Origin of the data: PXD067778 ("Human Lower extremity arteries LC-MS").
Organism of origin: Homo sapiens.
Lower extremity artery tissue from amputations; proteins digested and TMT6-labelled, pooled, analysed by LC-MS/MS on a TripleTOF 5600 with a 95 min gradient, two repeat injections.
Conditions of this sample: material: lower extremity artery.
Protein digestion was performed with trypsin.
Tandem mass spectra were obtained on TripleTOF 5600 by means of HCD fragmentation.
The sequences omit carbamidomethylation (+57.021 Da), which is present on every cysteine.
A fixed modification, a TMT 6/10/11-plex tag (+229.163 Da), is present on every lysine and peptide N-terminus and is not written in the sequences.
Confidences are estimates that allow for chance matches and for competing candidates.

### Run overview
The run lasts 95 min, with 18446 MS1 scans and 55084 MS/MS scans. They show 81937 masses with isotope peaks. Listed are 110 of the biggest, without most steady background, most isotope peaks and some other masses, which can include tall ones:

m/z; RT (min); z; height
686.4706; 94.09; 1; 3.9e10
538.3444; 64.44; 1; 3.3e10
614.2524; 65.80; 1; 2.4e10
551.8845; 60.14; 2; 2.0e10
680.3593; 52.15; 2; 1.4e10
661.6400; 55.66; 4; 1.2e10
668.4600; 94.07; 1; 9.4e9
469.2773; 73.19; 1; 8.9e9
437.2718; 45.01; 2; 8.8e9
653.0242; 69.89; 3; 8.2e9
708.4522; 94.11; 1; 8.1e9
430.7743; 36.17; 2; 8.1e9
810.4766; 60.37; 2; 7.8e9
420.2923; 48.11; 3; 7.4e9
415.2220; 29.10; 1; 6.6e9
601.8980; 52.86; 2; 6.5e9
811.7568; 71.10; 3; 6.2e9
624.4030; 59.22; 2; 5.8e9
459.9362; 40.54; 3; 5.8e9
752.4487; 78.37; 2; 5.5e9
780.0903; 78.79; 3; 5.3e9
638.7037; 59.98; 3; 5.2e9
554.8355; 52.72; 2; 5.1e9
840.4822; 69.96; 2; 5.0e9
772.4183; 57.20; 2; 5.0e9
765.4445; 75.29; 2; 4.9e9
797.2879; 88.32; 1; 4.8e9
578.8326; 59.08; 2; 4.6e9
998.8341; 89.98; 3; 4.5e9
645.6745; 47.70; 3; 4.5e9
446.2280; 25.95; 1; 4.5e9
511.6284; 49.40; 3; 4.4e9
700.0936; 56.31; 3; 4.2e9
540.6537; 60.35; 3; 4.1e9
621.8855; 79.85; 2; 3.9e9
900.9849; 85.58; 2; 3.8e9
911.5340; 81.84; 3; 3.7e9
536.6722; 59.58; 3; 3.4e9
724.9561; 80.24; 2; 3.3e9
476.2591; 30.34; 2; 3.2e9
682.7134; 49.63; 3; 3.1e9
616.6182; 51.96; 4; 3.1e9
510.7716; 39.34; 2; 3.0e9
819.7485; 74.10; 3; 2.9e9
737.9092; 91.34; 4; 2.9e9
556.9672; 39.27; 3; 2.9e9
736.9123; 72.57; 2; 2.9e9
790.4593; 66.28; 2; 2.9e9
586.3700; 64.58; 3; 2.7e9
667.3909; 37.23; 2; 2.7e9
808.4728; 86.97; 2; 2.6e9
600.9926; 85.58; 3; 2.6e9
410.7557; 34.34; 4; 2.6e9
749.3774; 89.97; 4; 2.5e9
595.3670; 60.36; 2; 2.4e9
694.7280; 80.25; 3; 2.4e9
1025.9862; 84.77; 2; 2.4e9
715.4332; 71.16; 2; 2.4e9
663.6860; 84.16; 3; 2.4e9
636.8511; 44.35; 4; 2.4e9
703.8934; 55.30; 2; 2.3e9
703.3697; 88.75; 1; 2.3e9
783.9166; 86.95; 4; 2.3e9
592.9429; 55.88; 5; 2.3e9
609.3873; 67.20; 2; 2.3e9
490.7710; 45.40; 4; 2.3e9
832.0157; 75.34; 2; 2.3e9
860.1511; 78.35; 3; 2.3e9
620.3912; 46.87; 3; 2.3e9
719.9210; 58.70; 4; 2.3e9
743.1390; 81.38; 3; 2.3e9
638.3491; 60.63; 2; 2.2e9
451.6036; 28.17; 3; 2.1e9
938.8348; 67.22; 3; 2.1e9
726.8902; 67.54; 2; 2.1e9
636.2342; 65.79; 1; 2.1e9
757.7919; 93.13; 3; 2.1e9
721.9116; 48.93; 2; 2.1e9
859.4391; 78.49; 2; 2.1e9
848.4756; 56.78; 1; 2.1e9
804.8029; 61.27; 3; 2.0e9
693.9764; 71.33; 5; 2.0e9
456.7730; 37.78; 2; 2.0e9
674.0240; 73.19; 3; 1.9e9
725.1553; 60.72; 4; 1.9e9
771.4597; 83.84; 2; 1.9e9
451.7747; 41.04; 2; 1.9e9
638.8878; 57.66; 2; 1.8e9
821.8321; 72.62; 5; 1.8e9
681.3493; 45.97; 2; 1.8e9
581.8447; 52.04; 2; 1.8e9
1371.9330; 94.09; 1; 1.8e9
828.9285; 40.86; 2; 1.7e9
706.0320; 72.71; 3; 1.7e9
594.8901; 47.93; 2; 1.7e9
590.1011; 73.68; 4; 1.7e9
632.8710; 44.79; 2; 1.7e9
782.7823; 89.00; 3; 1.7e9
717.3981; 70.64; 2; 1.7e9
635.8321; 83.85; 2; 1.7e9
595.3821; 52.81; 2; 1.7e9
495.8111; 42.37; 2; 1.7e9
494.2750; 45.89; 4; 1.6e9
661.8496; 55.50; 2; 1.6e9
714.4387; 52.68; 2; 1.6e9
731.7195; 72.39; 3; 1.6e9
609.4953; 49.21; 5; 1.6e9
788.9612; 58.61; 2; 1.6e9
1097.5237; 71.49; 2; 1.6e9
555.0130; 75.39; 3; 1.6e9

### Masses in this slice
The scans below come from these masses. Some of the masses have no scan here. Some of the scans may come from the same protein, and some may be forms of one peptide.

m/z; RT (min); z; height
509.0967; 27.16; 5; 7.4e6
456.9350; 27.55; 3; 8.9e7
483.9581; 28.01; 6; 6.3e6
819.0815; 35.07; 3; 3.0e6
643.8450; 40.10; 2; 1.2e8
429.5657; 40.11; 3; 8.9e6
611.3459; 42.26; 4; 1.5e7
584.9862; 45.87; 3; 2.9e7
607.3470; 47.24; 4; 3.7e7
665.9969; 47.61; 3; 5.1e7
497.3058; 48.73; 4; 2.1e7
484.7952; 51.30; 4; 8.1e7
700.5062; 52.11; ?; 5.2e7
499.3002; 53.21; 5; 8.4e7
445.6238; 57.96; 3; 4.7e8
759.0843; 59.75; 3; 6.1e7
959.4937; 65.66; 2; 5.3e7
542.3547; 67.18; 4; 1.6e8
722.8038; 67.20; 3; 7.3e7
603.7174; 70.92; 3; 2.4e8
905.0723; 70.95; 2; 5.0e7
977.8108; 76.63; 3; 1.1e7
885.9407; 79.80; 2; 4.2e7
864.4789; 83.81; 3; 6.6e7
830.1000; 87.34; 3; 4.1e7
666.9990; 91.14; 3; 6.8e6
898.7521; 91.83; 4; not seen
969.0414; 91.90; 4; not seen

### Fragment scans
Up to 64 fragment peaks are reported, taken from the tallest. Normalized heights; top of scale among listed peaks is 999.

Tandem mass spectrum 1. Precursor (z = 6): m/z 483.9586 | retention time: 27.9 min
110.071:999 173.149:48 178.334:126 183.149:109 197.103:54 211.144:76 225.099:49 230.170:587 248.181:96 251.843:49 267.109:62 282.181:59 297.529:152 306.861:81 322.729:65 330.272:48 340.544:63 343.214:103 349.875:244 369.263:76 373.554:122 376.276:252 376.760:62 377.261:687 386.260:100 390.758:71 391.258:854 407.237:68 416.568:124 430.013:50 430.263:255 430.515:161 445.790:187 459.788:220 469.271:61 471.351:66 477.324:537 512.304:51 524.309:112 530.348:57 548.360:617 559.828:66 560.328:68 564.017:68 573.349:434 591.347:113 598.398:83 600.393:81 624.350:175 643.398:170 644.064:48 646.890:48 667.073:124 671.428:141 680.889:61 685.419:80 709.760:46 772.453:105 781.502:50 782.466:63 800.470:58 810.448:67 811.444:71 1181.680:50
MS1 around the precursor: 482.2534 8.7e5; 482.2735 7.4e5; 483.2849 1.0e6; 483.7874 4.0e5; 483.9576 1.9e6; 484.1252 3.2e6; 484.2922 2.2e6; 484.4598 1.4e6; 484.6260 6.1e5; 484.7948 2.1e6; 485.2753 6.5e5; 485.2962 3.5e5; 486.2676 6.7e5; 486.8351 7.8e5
Proposed peptide: KGHHEAEIKPLAQSHATK, 65%; KGHHEAELKPLAQSHATK, 35%
The sequence fits with Ile and with Leu.
Protein: Myoglobin (MB, P02144)
Peak identities (top candidate): imm. H (110.07), internal PL-CO (183.15), internal SH-CO (197.10), internal PL (211.14), internal SH (225.10), tag ion (230.17), internal HE (267.11), internal PLA (282.18), b4^3+ (306.86), b2^2+ (322.73), y4^2+ (343.21), b5^3+ (349.88), b6^3+ (373.55), y1 (376.28), b3^2+ (391.26), b7^3+ (416.57), b4^2+ (459.79), internal IK (471.35), y2 (477.32), b5^2+ (524.31), y3-H2O (530.35), y3 (548.36), b6^2+ (559.83), b6^2+ iso1 (560.33), b9^3+ (573.35), y9^2+ (591.35), internal EIK (600.39), b7^2+ (624.35), b11^3+ (643.40), b12^3+ (667.07), internal AEIK (671.43), b8^2+ (680.89), y4 (685.42), b13^3+ (709.76), y5 (772.45), b3 (781.50), y9 (1181.68)

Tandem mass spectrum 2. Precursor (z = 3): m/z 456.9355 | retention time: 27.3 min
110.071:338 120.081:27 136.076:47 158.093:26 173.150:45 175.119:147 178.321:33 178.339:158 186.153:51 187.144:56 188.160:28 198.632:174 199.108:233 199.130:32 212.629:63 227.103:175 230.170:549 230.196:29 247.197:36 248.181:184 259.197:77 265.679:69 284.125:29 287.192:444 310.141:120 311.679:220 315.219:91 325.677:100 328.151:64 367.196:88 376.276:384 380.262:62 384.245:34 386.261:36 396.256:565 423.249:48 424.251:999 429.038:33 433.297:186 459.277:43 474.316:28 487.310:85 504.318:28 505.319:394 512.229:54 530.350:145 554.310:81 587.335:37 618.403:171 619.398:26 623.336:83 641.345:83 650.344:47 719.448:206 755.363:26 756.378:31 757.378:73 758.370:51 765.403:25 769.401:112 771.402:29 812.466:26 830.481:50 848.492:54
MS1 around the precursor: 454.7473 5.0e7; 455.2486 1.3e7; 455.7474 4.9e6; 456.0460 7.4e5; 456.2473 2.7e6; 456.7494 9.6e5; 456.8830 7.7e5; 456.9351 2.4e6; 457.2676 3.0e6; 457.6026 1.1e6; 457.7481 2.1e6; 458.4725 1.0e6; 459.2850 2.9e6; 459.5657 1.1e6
Proposed peptide: GHPETLEK, 99%
Protein: Myoglobin (MB, P02144)
Peak identities: imm. H (110.07), internal PE-CO (199.11), b2^2+ (212.63), internal PE (227.10), tag ion (230.17), a1 (259.20), b1 (287.19), internal PET-H2O (310.14), b4^2+ (325.68), internal PET (328.15), b5-H2O^2+ (367.20), y1 (376.28), a2 (396.26), b2 (424.25), y2-H2O (487.31), y2 (505.32), y3 (618.40), b4 (650.34), y4 (719.45), y5-H2O (830.48), y5 (848.49)

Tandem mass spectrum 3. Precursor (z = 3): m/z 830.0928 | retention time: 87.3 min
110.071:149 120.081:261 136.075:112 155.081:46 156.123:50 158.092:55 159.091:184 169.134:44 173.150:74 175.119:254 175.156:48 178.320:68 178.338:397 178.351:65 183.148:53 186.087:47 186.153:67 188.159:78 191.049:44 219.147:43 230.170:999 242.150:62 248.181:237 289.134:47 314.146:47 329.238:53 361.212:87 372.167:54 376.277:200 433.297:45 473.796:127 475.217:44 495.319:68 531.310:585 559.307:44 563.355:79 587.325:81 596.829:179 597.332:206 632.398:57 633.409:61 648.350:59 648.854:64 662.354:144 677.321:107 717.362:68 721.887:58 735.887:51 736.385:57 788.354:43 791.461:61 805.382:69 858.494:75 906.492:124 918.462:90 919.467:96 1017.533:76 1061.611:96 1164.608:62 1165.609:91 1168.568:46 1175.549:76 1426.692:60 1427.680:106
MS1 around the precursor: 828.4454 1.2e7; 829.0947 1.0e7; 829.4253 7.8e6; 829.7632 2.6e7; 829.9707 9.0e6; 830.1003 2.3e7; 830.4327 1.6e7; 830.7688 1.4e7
Proposed peptide: MKIDDMMFVLQGQWMR with an M+1 precursor, 85%
Protein: Cytochrome b-c1 complex subunit 1, mitochondrial (UQCRC1, P31930)
Peak identities: imm. F (120.08), y1-NH3 (158.09), imm. W (159.09), y1 (175.12), tag ion (230.17), y2-NH3 (289.13), internal QGQ (314.15), b1 (361.21), internal GQW (372.17), b4^2+ (473.80), y3-NH3 (475.22), b5^2+ (531.31), b6^2+ (596.83), b6^2+ iso1 (597.33), b7^2+ (662.35), y5 (677.32), b8^2+ (735.89), b8^2+ iso1 (736.39), y6-NH3 (788.35), y6 (805.38), y7 (918.46), y7 iso1 (919.47), y8 (1017.53), b5 (1061.61), y9 (1164.61), y9 iso1 (1165.61), y11 (1426.69)

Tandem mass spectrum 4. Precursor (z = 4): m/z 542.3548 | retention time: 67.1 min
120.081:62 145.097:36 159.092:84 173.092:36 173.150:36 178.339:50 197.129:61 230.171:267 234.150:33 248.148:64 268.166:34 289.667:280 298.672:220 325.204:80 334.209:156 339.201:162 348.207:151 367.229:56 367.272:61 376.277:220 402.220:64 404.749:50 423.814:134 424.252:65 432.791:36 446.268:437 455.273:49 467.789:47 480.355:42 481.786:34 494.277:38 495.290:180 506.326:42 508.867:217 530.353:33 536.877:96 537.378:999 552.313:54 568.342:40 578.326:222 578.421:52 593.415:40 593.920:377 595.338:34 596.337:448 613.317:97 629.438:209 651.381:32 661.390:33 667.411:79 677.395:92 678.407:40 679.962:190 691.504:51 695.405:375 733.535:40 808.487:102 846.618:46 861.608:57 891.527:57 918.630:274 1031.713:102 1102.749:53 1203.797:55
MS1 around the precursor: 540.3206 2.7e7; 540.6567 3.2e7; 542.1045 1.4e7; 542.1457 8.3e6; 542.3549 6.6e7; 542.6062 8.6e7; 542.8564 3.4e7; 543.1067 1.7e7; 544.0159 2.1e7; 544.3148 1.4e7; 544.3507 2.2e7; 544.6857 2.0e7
Proposed peptide: HGATVLTALGGILKK, 99%
Protein: Myoglobin (MB, P02144)
Peak identities: internal AT-CO (145.10), internal AT (173.09), tag ion (230.17), b3^2+ (248.15), b4-H2O^2+ (289.67), b4^2+ (298.67), b5-H2O^2+ (339.20), b5^2+ (348.21), b1 (367.23), y2^2+ (367.27), y1 (376.28), b6^2+ (404.75), y3^2+ (423.81), b2 (424.25), b7-H2O^2+ (446.27), b7^2+ (455.27), y4^2+ (480.36), b8-H2O^2+ (481.79), b3 (495.29), y5^2+ (508.87), y6^2+ (537.38), a4 (568.34), b4-H2O (578.33), y7^2+ (593.92), b4 (596.34), y8^2+ (629.44), a5 (667.41), b5-H2O (677.40), y9^2+ (679.96), b5 (695.41), y2 (733.54), b6 (808.49), y3 (846.62), b7-H2O (891.53)

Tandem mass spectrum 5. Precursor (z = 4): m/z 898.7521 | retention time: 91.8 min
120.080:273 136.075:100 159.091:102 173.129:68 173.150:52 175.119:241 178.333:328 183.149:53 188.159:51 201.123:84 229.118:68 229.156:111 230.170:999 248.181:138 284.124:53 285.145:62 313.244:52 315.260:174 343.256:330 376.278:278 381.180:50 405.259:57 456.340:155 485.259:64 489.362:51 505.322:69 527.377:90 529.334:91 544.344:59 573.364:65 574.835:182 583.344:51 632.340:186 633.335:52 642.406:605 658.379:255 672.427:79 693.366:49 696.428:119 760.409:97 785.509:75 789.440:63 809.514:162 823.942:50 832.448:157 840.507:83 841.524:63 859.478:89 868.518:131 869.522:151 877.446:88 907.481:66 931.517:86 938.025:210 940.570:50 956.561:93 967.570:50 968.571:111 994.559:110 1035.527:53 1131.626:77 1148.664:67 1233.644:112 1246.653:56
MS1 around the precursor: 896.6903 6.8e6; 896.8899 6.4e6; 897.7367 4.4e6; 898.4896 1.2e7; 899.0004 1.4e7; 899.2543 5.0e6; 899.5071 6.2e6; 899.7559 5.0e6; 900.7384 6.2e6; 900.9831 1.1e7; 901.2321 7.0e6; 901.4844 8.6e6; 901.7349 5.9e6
Proposed peptide: LLADPTGAFGKETDLLLDDSLVSIFGNRR, 90%
Protein: Peroxiredoxin-5, mitochondrial (PRDX5, P30044)
Peak identities: imm. F (120.08), internal SL-CO (173.13), y1 (175.12), internal SL (201.12), internal DL (229.12), tag ion (230.17), internal ADP (284.12), a1 (315.26), b1 (343.26), b2 (456.34), y4-NH3 (485.26), b3 (527.38), y10^2+ (574.84), y11^2+ (632.34), b4 (642.41), y7-NH3 (832.45), b6 (840.51), y15^2+ (859.48), y8-NH3 (931.52), b14^2+ (938.03), a8 (940.57), b8 (968.57), b15^2+ (994.56), y10-NH3 (1131.63), y10 (1148.66), y11-NH3 (1246.65)

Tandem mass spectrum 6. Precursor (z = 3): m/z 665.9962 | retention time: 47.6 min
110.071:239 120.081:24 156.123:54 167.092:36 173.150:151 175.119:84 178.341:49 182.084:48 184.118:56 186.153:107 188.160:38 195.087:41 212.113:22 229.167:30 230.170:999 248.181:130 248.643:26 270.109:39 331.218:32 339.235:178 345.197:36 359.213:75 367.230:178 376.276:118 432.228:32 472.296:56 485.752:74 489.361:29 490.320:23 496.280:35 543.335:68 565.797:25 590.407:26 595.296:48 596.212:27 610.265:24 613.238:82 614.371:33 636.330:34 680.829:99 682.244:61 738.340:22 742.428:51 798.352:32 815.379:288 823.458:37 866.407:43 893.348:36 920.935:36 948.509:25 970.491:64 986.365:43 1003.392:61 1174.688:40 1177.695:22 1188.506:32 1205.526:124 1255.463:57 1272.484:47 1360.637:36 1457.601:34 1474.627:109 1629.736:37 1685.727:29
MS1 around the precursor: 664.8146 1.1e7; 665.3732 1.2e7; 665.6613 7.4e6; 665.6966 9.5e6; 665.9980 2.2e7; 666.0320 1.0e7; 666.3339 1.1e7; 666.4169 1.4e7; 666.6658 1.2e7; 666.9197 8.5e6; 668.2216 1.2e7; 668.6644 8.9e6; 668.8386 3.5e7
Proposed peptide: HPGDFGADAQGAMNK + a sodium ion in place of a proton (+21.982 Da) (site open), 35%
Protein: Myoglobin (MB, P02144), if the peptide is right
Peak identities: imm. H (110.07), imm. F (120.08), b1^2+ (184.12), tag ion (230.17), internal PGD (270.11), a1 (339.24), b1 (367.23), y1 (376.28), y2 (490.32), b4 (636.33), y11^2+ (680.83), y12^2+ (738.34), y14^2+ (815.38), y7 (948.51), y11 (1360.64), y14 (1629.74)

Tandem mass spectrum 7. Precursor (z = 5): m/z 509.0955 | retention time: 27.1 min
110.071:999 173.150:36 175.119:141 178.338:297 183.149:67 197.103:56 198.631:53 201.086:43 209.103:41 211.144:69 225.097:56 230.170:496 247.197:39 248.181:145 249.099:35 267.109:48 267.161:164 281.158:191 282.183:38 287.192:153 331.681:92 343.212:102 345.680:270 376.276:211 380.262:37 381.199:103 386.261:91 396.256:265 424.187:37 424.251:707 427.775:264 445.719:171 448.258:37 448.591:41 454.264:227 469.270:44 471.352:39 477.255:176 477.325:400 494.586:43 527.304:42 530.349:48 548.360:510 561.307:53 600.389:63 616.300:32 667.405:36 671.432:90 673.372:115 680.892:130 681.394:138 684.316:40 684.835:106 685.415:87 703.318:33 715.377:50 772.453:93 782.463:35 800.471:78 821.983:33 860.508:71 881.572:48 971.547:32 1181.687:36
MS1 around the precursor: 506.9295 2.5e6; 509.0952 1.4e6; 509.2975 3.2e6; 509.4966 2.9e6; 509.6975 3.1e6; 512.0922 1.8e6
Proposed peptide: GHHEAEIKPLAQSHATK, 65%; GHHEAELKPLAQSHATK, 35%
The sequence fits with Ile and with Leu.
Protein: Myoglobin (MB, P02144)
Peak identities (top candidate): imm. H (110.07), internal PL-CO (183.15), internal SH-CO (197.10), internal EA (201.09), internal HA (209.10), internal PL (211.14), internal SH (225.10), tag ion (230.17), internal HE-H2O (249.10), internal HE (267.11), b3^2+ (281.16), internal PLA (282.18), b1 (287.19), y4^2+ (343.21), b4^2+ (345.68), y1 (376.28), b5^2+ (381.20), a2 (396.26), b2 (424.25), b6^2+ (445.72), b8^3+ (454.26), internal IK (471.35), y2 (477.33), y3-H2O (530.35), y3 (548.36), b3 (561.31), internal EIK (600.39), y4-H2O (667.41), internal AEIK (671.43), b8^2+ (680.89), b8^2+ iso1 (681.39), y4 (685.42), y5 (772.45), y7 (971.55), y9 (1181.69)

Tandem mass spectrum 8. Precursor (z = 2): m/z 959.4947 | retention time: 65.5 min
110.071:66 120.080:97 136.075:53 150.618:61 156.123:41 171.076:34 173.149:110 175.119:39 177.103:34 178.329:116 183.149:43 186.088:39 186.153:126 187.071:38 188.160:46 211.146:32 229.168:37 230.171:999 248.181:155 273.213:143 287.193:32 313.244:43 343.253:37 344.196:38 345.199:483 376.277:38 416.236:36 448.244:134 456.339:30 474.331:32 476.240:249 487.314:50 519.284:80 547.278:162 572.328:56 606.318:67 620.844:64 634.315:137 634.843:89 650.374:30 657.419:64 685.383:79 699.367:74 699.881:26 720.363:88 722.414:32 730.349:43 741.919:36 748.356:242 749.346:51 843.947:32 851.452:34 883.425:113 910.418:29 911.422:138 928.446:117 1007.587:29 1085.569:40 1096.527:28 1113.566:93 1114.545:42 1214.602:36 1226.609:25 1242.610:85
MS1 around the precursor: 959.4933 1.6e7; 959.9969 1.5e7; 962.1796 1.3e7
Proposed peptide: DMASNYKELGFQG, 99%
Protein: Myoglobin (MB, P02144)
Peak identities: imm. F (120.08), imm. Y (136.08), y2-H2O (186.09), y2-NH3 (187.07), tag ion (230.17), b1 (345.20), a2 (448.24), b2 (476.24), a3 (519.28), b3 (547.28), a4 (606.32), b4 (634.32), b7^2+ (634.84), internal YKE (650.37), internal KELG (657.42), b8^2+ (699.37), a5 (720.36), internal SNYK (722.41), b5-H2O (730.35), b5 (748.36), a6 (883.43), b6 (911.42), y7 (1007.59)

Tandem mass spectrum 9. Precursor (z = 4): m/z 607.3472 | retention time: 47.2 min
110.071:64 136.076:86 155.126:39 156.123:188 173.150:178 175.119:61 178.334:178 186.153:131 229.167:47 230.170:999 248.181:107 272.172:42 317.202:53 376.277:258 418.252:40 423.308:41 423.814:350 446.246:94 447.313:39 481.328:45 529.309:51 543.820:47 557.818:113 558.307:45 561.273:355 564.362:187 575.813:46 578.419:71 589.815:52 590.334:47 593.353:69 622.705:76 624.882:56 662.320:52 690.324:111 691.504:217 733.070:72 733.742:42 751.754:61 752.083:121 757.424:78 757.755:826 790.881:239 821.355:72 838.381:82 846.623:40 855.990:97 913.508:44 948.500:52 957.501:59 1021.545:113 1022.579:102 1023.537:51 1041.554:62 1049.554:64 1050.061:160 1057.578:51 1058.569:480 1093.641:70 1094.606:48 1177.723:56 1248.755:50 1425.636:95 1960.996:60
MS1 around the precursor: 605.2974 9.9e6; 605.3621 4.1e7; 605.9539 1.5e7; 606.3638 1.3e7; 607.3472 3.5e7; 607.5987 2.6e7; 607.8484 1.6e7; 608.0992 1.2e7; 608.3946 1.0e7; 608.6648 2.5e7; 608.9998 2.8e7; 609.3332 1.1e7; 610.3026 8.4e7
Proposed peptide: SEDEMKASEDLKK, 99%
Protein: Myoglobin (MB, P02144)
Peak identities: tag ion (230.17), b1 (317.20), y1 (376.28), a2 (418.25), y3^2+ (423.81), b2 (446.25), y4^2+ (481.33), b3 (561.27), b6^2+ (589.82), y10^3+ (622.71), y7^2+ (624.88), b10^2+ (790.88), b5 (821.36), y3 (846.62), y6 (1177.72), y7 (1248.76)

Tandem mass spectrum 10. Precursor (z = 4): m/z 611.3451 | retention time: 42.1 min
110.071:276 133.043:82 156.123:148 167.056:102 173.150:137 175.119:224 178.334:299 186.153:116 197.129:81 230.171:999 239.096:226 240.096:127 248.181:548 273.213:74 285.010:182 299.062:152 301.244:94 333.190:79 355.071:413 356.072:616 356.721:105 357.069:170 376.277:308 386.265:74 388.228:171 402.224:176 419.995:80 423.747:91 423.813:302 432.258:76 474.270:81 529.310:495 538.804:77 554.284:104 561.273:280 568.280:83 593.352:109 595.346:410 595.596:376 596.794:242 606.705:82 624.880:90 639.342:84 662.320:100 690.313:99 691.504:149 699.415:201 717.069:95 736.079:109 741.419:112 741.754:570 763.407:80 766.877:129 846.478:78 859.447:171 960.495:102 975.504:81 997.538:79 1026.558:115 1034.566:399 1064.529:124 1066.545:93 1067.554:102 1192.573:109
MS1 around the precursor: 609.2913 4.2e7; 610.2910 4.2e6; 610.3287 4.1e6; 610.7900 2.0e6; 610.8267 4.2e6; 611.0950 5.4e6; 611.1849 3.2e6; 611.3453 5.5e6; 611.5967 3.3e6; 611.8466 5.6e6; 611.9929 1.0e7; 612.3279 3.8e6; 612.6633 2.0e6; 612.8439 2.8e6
Relative to scan 9, the neutral mass is about 15.99 Da heavier. Recurring here: scan 9's b3, y1, y3^2+ and y7^2+.
Proposed peptide: SEDEM(ox)KASEDLKK, 90%
Protein: Myoglobin (MB, P02144)
Peak identities: tag ion (230.17), y1 (376.28), y3^2+ (423.81), b3 (561.27), precursor-CH4SO^4+ (595.35), precursor-CH4SO^4+ iso1 (595.60), y7^2+ (624.88), a4 (662.32), b4 (690.31)
Probable co-eluting peptide: RGSLCATCGLPVTGR, charge 3, m/z 611.99; its peaks: y1 (175.12), y3 (333.19), y4 (432.26), y5 (529.31), y7 (699.42), y8 (859.45), y9 (960.50), b9 (1192.57)

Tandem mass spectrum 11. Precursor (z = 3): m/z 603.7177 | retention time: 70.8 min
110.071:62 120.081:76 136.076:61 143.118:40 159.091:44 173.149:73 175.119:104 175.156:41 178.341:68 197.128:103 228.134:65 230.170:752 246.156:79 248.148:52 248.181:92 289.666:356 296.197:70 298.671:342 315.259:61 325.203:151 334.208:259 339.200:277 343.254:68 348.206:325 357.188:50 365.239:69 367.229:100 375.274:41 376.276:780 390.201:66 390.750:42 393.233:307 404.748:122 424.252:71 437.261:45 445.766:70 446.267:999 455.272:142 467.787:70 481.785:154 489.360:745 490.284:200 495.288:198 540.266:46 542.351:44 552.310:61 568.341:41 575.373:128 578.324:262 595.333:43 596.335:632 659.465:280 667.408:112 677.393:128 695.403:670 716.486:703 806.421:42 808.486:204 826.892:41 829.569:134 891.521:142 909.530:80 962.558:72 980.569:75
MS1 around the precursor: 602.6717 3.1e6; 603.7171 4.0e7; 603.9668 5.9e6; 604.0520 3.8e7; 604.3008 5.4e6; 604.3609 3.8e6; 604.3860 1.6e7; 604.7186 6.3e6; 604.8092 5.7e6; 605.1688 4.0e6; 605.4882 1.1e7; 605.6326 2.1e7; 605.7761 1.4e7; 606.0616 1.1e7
Compared with scan 4, the neutral mass is about 357.26 Da lighter. Recurring here: scan 4's b4, b4^2+, b5, b5^2+, b6, b6^2+, b7^2+ and y1. Moved by the same mass: that scan's y3 to 489.36 (y2 here).
Proposed peptide: HGATVLTALGGILK, 99%
Protein: Myoglobin (MB, P02144)
Peak identities: imm. H (110.07), internal LGG (228.13), tag ion (230.17), b3^2+ (248.15), b4-H2O^2+ (289.67), b4^2+ (298.67), b5-H2O^2+ (339.20), b5^2+ (348.21), b1 (367.23), y1 (376.28), b6^2+ (404.75), b2 (424.25), b7-H2O^2+ (446.27), b7^2+ (455.27), b8-H2O^2+ (481.79), y2 (489.36), b3 (495.29), a4 (568.34), b4-H2O (578.32), b4 (596.34), y4 (659.47), a5 (667.41), b5-H2O (677.39), b5 (695.40), y5 (716.49), b6 (808.49), y6 (829.57), b7-H2O (891.52), b7 (909.53), b8-H2O (962.56), b8 (980.57)

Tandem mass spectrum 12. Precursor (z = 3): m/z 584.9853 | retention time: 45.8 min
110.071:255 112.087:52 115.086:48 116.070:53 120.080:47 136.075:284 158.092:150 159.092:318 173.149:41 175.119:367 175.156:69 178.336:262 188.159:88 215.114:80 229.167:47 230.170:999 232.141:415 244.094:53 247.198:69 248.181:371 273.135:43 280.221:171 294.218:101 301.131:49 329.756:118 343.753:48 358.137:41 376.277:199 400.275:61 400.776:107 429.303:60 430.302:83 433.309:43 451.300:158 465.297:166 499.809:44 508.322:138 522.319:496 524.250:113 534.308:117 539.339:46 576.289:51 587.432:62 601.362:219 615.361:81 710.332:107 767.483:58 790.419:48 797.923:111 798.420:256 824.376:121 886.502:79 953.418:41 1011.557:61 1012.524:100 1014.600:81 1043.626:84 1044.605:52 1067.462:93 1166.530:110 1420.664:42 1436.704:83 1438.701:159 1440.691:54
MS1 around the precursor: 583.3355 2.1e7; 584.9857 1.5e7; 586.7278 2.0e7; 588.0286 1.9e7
Proposed peptide: KVNENWYEGR, 99%
Protein: Vinexin (SORBS3, O60504)
Peak identities: imm. R-NH3 (112.09), imm. Y (136.08), y1-NH3 (158.09), imm. W (159.09), y1 (175.12), y2-NH3 (215.11), tag ion (230.17), y2 (232.14), b1^2+ (294.22), b2^2+ (343.75), internal NEN (358.14), b3^2+ (400.78), b4^2+ (465.30), b5^2+ (522.32), y4 (524.25), b1 (587.43), b6^2+ (615.36), y5 (710.33), y6 (824.38), y7 (953.42), b5 (1043.63), y8 (1067.46), y9 (1166.53)

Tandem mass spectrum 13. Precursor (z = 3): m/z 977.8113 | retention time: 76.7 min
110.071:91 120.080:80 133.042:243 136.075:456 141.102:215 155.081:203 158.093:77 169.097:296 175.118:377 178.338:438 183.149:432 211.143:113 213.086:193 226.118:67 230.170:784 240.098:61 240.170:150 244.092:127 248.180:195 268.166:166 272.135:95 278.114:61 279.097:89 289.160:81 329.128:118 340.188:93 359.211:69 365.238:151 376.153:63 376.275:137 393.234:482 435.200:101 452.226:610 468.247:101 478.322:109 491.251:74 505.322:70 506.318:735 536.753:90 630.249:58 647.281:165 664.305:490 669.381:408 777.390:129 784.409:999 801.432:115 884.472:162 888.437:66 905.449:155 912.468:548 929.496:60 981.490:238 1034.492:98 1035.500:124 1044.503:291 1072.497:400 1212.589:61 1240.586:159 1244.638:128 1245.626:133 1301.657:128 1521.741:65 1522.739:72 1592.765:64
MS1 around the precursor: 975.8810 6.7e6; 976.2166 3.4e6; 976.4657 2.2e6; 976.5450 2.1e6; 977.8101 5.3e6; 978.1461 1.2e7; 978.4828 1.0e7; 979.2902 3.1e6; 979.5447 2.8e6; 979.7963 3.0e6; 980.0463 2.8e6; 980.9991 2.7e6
Proposed peptide: YIYDQCPAVAGYGPIEQLPDYNR, 99%
Protein: Cytochrome b-c1 complex subunit 1, mitochondrial (UQCRC1, P31930)
Peak identities: imm. C(cam) (133.04), imm. Y (136.08), internal PA-CO (141.10), internal GP (155.08), y1-NH3 (158.09), internal PA (169.10), y1 (175.12), internal PI-CO (183.15), internal PI (211.14), internal PD (213.09), tag ion (230.17), internal DQ (244.09), internal PAV (268.17), y2-NH3 (272.14), internal YN (278.11), internal YD (279.10), y2 (289.16), internal CPA (329.13), internal PIE (340.19), a1 (365.24), internal PDY (376.15), b1 (393.23), y3-NH3 (435.20), y3 (452.23), internal PIEQ (468.25), a2 (478.32), b2 (506.32), y5-NH3 (647.28), y5 (664.31), b3 (669.38), y6 (777.39), b4 (784.41), a5 (884.47), y7 (905.45), b5 (912.47), y8 (1034.49), y8 iso1 (1035.50), a6 (1044.50), b6 (1072.50), a8 (1212.59), b8 (1240.59), y10 (1244.64), y11 (1301.66), y13 (1521.74), y13 iso1 (1522.74), y14 (1592.77)

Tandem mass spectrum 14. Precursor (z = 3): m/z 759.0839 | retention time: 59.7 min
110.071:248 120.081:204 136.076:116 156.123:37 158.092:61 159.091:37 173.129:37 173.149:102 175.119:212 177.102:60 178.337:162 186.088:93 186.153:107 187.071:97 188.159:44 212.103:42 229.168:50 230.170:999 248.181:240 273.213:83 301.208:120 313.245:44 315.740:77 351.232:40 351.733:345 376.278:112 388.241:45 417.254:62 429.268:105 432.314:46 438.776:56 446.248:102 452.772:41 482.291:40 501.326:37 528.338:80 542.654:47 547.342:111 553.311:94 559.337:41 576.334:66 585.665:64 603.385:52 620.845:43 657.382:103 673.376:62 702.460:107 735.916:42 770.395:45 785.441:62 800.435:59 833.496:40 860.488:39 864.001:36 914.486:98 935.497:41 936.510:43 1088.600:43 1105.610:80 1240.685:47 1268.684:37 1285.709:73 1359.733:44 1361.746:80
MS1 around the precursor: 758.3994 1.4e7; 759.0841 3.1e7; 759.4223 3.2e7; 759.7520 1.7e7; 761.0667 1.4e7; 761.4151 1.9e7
Compared with scan 8, this peptide measures about 357.26 Da heavier. Shifted by that mass: that scan's b1 to 702.46 (b2 here), b2 to 833.50 (b3 here), b5 to 1105.61 (b6 here), b6 to 1268.68 (b7 here).
Proposed peptide: KDMASNYKELGFQG, 90%
Protein: Myoglobin (MB, P02144)
Peak identities: imm. F (120.08), imm. Y (136.08), y2-H2O (186.09), y2-NH3 (187.07), tag ion (230.17), b2^2+ (351.73), b3^2+ (417.25), b4^2+ (452.77), b6^2+ (553.31), b2 (702.46), b3 (833.50), b6 (1105.61), a7 (1240.69), b7 (1268.68)

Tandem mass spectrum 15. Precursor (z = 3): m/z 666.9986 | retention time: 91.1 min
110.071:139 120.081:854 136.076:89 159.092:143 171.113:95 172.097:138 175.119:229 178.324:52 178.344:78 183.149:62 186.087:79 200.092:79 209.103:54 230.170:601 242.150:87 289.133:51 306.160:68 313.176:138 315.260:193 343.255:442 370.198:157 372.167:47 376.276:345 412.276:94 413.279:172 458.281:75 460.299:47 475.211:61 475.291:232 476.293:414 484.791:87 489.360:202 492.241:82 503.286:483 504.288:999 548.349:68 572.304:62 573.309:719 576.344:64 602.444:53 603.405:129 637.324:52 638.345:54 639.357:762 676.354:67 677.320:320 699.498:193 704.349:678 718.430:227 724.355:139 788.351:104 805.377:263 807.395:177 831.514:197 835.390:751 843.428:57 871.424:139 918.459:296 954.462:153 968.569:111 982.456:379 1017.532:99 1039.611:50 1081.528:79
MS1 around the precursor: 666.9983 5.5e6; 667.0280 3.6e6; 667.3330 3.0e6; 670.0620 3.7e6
Proposed peptide: IDDMMFVLQGQWMR, 99%
Protein: Cytochrome b-c1 complex subunit 1, mitochondrial (UQCRC1, P31930)
Peak identities: imm. F (120.08), imm. W (159.09), y1 (175.12), internal QG (186.09), tag ion (230.17), internal LQ (242.15), y2-NH3 (289.13), y2 (306.16), a1 (315.26), b1 (343.26), internal GQW (372.17), b2 (458.28), y3-NH3 (475.21), y3 (492.24), b3 (573.31), a4 (676.35), y5 (677.32), b4 (704.35), y6-NH3 (788.35), y6 (805.38), a5 (807.40), b5 (835.39), y7 (918.46), a6 (954.46), b6 (982.46), y8 (1017.53), b7 (1081.53)

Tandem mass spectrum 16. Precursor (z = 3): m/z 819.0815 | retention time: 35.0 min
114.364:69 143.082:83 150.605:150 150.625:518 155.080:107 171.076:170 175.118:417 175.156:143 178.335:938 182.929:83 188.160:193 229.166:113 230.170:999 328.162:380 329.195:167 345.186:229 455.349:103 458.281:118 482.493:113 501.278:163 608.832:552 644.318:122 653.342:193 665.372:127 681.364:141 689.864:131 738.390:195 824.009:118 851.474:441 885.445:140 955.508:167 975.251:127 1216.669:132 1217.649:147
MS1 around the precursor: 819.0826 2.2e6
Proposed peptide: no confident match

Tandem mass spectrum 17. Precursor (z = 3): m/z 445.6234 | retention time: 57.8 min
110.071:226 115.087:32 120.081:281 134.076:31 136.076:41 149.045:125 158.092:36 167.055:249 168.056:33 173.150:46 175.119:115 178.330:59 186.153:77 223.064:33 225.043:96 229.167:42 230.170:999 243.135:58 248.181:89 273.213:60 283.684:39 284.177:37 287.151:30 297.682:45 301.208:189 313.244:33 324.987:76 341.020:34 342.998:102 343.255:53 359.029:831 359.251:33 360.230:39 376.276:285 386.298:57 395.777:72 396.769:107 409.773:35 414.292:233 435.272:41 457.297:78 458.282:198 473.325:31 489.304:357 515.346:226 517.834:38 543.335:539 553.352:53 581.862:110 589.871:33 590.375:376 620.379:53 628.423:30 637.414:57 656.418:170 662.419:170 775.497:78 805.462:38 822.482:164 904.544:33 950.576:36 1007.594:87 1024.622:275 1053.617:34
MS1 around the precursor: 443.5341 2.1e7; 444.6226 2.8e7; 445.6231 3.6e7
Proposed peptide: ALELFRK, 95%
Protein: Myoglobin (MB, P02144)
Peak identities: imm. F (120.08), tag ion (230.17), a1 (273.21), b1 (301.21), y1-NH3 (359.25), y1 (376.28), a2 (386.30), y4^2+ (396.77), b2 (414.29), y6^2+ (517.83), b3 (543.34), a4 (628.42), b4 (656.42), y3-NH3 (662.42), y4-NH3 (775.50), y5-NH3 (904.54)

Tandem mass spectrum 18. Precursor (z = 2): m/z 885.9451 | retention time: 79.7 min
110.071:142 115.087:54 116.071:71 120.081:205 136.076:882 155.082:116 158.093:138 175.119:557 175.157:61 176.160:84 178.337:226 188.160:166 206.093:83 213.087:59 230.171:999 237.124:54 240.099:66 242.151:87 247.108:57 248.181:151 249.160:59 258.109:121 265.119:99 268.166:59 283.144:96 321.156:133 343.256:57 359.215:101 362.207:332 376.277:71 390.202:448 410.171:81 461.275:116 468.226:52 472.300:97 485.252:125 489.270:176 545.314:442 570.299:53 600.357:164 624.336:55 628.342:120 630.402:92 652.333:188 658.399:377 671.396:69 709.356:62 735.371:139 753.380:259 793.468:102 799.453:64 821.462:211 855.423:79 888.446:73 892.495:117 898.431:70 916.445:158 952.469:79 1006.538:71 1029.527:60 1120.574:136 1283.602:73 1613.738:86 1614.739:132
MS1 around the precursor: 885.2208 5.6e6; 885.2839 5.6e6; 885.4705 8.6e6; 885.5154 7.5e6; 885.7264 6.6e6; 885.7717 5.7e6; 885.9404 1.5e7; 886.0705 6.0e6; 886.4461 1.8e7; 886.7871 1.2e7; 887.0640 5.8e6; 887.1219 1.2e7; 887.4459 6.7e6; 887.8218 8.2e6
Proposed peptide: CVYTYIQEFYR, 99%
Protein: Isoform B2 of Smoothelin (SMTN, P53814-5)
Peak identities: imm. F (120.08), imm. Y (136.08), y1-NH3 (158.09), y1 (175.12), tag ion (230.17), internal YT-CO (237.12), internal QE-H2O (240.10), internal IQ (242.15), internal YT-H2O (247.11), internal QE (258.11), internal YT (265.12), y2-NH3 (321.16), a1 (362.21), b1 (390.20), a2 (461.28), y3-NH3 (468.23), y3 (485.25), b2 (489.27), a3 (624.34), b3 (652.33), b4-H2O (735.37), b4 (753.38), a5 (888.45), b5-H2O (898.43), b5 (916.45), b6 (1029.53)

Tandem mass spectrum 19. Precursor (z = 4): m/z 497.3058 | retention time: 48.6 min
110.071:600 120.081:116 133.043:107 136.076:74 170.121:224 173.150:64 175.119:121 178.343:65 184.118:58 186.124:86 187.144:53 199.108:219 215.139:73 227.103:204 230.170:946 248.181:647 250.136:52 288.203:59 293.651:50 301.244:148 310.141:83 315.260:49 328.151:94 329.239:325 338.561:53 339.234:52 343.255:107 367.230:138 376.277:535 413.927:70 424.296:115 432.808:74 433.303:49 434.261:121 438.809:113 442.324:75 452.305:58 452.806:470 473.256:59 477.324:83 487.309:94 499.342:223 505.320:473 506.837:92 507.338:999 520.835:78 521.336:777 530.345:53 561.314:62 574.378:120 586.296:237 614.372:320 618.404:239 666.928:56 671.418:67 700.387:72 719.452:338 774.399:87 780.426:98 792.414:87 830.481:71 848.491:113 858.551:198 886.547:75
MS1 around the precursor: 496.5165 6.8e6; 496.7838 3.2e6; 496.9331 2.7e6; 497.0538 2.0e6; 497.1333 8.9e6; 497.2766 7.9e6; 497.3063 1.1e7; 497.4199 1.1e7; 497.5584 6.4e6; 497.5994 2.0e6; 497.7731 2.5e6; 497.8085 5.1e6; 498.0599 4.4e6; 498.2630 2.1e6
Relative to scan 2, this peptide measures about 617.41 Da heavier. Recurring here: scan 2's y1, y2, y3, y4 and y5. Moved by the same mass, divided by the ion's charge: scan 2's b2^2+ to 521.34 (b5^2+ here).
Proposed peptide: LFKGHPETLEK, 99%
Protein: Myoglobin (MB, P02144)
Peak identities: imm. H (110.07), imm. F (120.08), tag ion (230.17), internal PET-H2O (310.14), a1 (315.26), internal PET (328.15), b1 (343.26), y1 (376.28), b3^2+ (424.30), b4^2+ (452.81), y2-H2O (487.31), y2 (505.32), b5^2+ (521.34), y8-H2O^2+ (561.31), y3 (618.40), y4 (719.45), y5-H2O (830.48), y5 (848.49)

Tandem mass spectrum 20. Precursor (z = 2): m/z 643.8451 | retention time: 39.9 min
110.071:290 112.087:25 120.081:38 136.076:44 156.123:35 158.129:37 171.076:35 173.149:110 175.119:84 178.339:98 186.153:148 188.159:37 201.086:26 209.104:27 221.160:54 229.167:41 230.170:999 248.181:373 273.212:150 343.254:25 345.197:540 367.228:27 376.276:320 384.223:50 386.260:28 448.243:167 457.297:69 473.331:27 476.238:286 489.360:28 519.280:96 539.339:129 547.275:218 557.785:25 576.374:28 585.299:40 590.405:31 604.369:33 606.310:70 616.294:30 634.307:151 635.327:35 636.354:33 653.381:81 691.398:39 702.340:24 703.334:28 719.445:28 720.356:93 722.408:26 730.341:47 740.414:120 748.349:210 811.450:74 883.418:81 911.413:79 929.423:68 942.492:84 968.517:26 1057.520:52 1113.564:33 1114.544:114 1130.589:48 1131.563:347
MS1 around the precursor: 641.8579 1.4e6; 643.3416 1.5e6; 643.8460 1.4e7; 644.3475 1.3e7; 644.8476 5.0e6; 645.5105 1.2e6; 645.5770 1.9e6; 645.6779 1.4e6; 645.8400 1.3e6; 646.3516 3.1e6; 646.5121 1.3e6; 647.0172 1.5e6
Compared with scan 8, the neutral mass is about 631.30 Da lighter. The peaks in common include scan 8's b1, b2, b3, b4, b5 and b6.
Proposed peptide: DMASNYK, 99%
Protein: Myoglobin (MB, P02144)
Peak identities: imm. Y (136.08), tag ion (230.17), b1 (345.20), y1 (376.28), a2 (448.24), b2 (476.24), a3 (519.28), y2 (539.34), b3 (547.28), a4 (606.31), b4-H2O (616.29), b4 (634.31), precursor-NH3^2+ (635.33), y3-NH3 (636.35), y3 (653.38), a5 (720.36), y4-H2O (722.41), b5-H2O (730.34), y4 (740.41), b5 (748.35), y5 (811.45), a6 (883.42), b6 (911.41), y6 (942.49)

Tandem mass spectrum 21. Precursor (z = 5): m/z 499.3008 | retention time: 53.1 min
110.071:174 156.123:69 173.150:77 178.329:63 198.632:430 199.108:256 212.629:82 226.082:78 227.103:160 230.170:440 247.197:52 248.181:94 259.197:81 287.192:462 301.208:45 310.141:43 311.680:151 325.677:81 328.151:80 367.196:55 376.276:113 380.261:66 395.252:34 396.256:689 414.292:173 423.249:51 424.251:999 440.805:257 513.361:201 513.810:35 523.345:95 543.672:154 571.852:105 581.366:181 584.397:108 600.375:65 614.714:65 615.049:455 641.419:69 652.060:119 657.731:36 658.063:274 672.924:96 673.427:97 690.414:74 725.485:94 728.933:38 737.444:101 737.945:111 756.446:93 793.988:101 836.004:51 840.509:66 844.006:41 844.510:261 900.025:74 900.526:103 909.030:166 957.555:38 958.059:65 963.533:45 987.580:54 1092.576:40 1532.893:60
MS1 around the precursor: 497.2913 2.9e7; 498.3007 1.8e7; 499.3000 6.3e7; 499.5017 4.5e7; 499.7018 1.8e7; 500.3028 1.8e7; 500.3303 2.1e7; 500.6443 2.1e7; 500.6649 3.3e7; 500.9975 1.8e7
Against scan 2, this peptide measures about 1123.68 Da heavier. Recurring here: that scan's b1, b2, b2^2+, b4^2+ and y1.
Proposed peptide: GHPETLEKFDKFK, 99%
Protein: Myoglobin (MB, P02144)
Peak identities: imm. H (110.07), internal PE-CO (199.11), b2^2+ (212.63), internal PE (227.10), tag ion (230.17), a1 (259.20), b1 (287.19), internal PET-H2O (310.14), b4^2+ (325.68), internal PET (328.15), b5-H2O^2+ (367.20), y1 (376.28), a2 (396.26), b2 (424.25), y3^2+ (440.81), y2 (523.35), y7^3+ (543.67), y5^2+ (571.85), y8^3+ (581.37), y9^3+ (615.05), y10^3+ (658.06), y11^3+ (690.41)

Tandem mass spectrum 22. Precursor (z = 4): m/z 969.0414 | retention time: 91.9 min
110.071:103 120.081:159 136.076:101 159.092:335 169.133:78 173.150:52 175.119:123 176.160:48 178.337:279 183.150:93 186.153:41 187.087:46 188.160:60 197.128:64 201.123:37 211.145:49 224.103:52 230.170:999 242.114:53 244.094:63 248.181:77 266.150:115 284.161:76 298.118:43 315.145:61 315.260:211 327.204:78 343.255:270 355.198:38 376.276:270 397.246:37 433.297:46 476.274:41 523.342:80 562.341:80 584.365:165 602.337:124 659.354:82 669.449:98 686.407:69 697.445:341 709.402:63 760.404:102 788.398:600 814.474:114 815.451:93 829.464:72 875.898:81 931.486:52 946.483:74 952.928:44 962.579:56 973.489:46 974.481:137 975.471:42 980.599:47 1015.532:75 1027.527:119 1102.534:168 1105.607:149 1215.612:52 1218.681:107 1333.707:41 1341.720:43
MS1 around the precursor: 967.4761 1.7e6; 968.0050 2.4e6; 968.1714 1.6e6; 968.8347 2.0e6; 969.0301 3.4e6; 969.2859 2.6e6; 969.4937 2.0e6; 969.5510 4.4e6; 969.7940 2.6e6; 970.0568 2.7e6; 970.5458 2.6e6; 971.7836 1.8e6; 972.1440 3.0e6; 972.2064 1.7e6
Proposed peptide: GLSDGEWQLVLNVWGKVEADIPGHGQEVLIR, 90%
Protein: Myoglobin (MB, P02144)
Peak identities: imm. H (110.07), imm. W (159.09), y1 (175.12), tag ion (230.17), internal VLN (327.20), y8^2+ (476.27), b4 (602.34), b5 (659.35), a6 (760.40), b6 (788.40), y7 (814.47), a7 (946.48), b7 (974.48), b8 (1102.53), y10 (1105.61), b9 (1215.61), y11 (1218.68), y12 (1333.71)

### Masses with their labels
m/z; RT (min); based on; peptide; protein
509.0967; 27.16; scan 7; GHHEAEIKPLAQSHATK (I or L uncertain); MB
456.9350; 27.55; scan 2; GHPETLEK; MB
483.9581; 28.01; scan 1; KGHHEAEIKPLAQSHATK (I or L uncertain); MB
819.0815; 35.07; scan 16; unlabelled; -
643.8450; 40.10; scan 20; DMASNYK; MB
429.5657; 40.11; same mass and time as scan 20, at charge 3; DMASNYK; MB
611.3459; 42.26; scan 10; SEDEM(ox)KASEDLKK; MB
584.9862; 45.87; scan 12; KVNENWYEGR; SORBS3
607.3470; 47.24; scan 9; SEDEMKASEDLKK; MB
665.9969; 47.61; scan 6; HPGDFGADAQGAMNK, carrying a sodium ion in place of a proton (+21.982 Da) at an undetermined site (only a guess); MB, if the peptide is right
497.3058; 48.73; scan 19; LFKGHPETLEK; MB
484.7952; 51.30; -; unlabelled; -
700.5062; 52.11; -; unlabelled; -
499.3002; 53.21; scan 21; GHPETLEKFDKFK; MB
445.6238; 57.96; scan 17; ALELFRK; MB
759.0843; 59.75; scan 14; KDMASNYKELGFQG; MB
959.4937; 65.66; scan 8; DMASNYKELGFQG; MB
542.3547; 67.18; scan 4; HGATVLTALGGILKK; MB
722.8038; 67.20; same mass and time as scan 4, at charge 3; HGATVLTALGGILKK; MB
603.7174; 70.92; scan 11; HGATVLTALGGILK; MB
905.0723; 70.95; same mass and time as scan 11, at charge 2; HGATVLTALGGILK; MB
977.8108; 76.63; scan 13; YIYDQCPAVAGYGPIEQLPDYNR; UQCRC1
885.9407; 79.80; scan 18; CVYTYIQEFYR; SMTN
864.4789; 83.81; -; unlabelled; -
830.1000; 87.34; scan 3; MKIDDMMFVLQGQWMR with an M+1 precursor; UQCRC1
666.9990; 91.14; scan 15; IDDMMFVLQGQWMR; UQCRC1
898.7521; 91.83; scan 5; LLADPTGAFGKETDLLLDDSLVSIFGNRR; PRDX5
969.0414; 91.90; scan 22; GLSDGEWQLVLNVWGKVEADIPGHGQEVLIR; MB

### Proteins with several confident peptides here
- Scans 1, 2, 4, 7, 8, 9, 10, 11, 14, 17, 19, 20, 21 and 22: 13 peptides of Myoglobin (MB, P02144). These scans cover residues 2-48, 52-97 and 135-154 of its 154 residues. Scan 6 may belong here too.
- Scans 3, 13 and 15: 3 peptides of Cytochrome b-c1 complex subunit 1, mitochondrial (UQCRC1, P31930). These scans cover residues 363-378 and 448-470 of its 480 residues.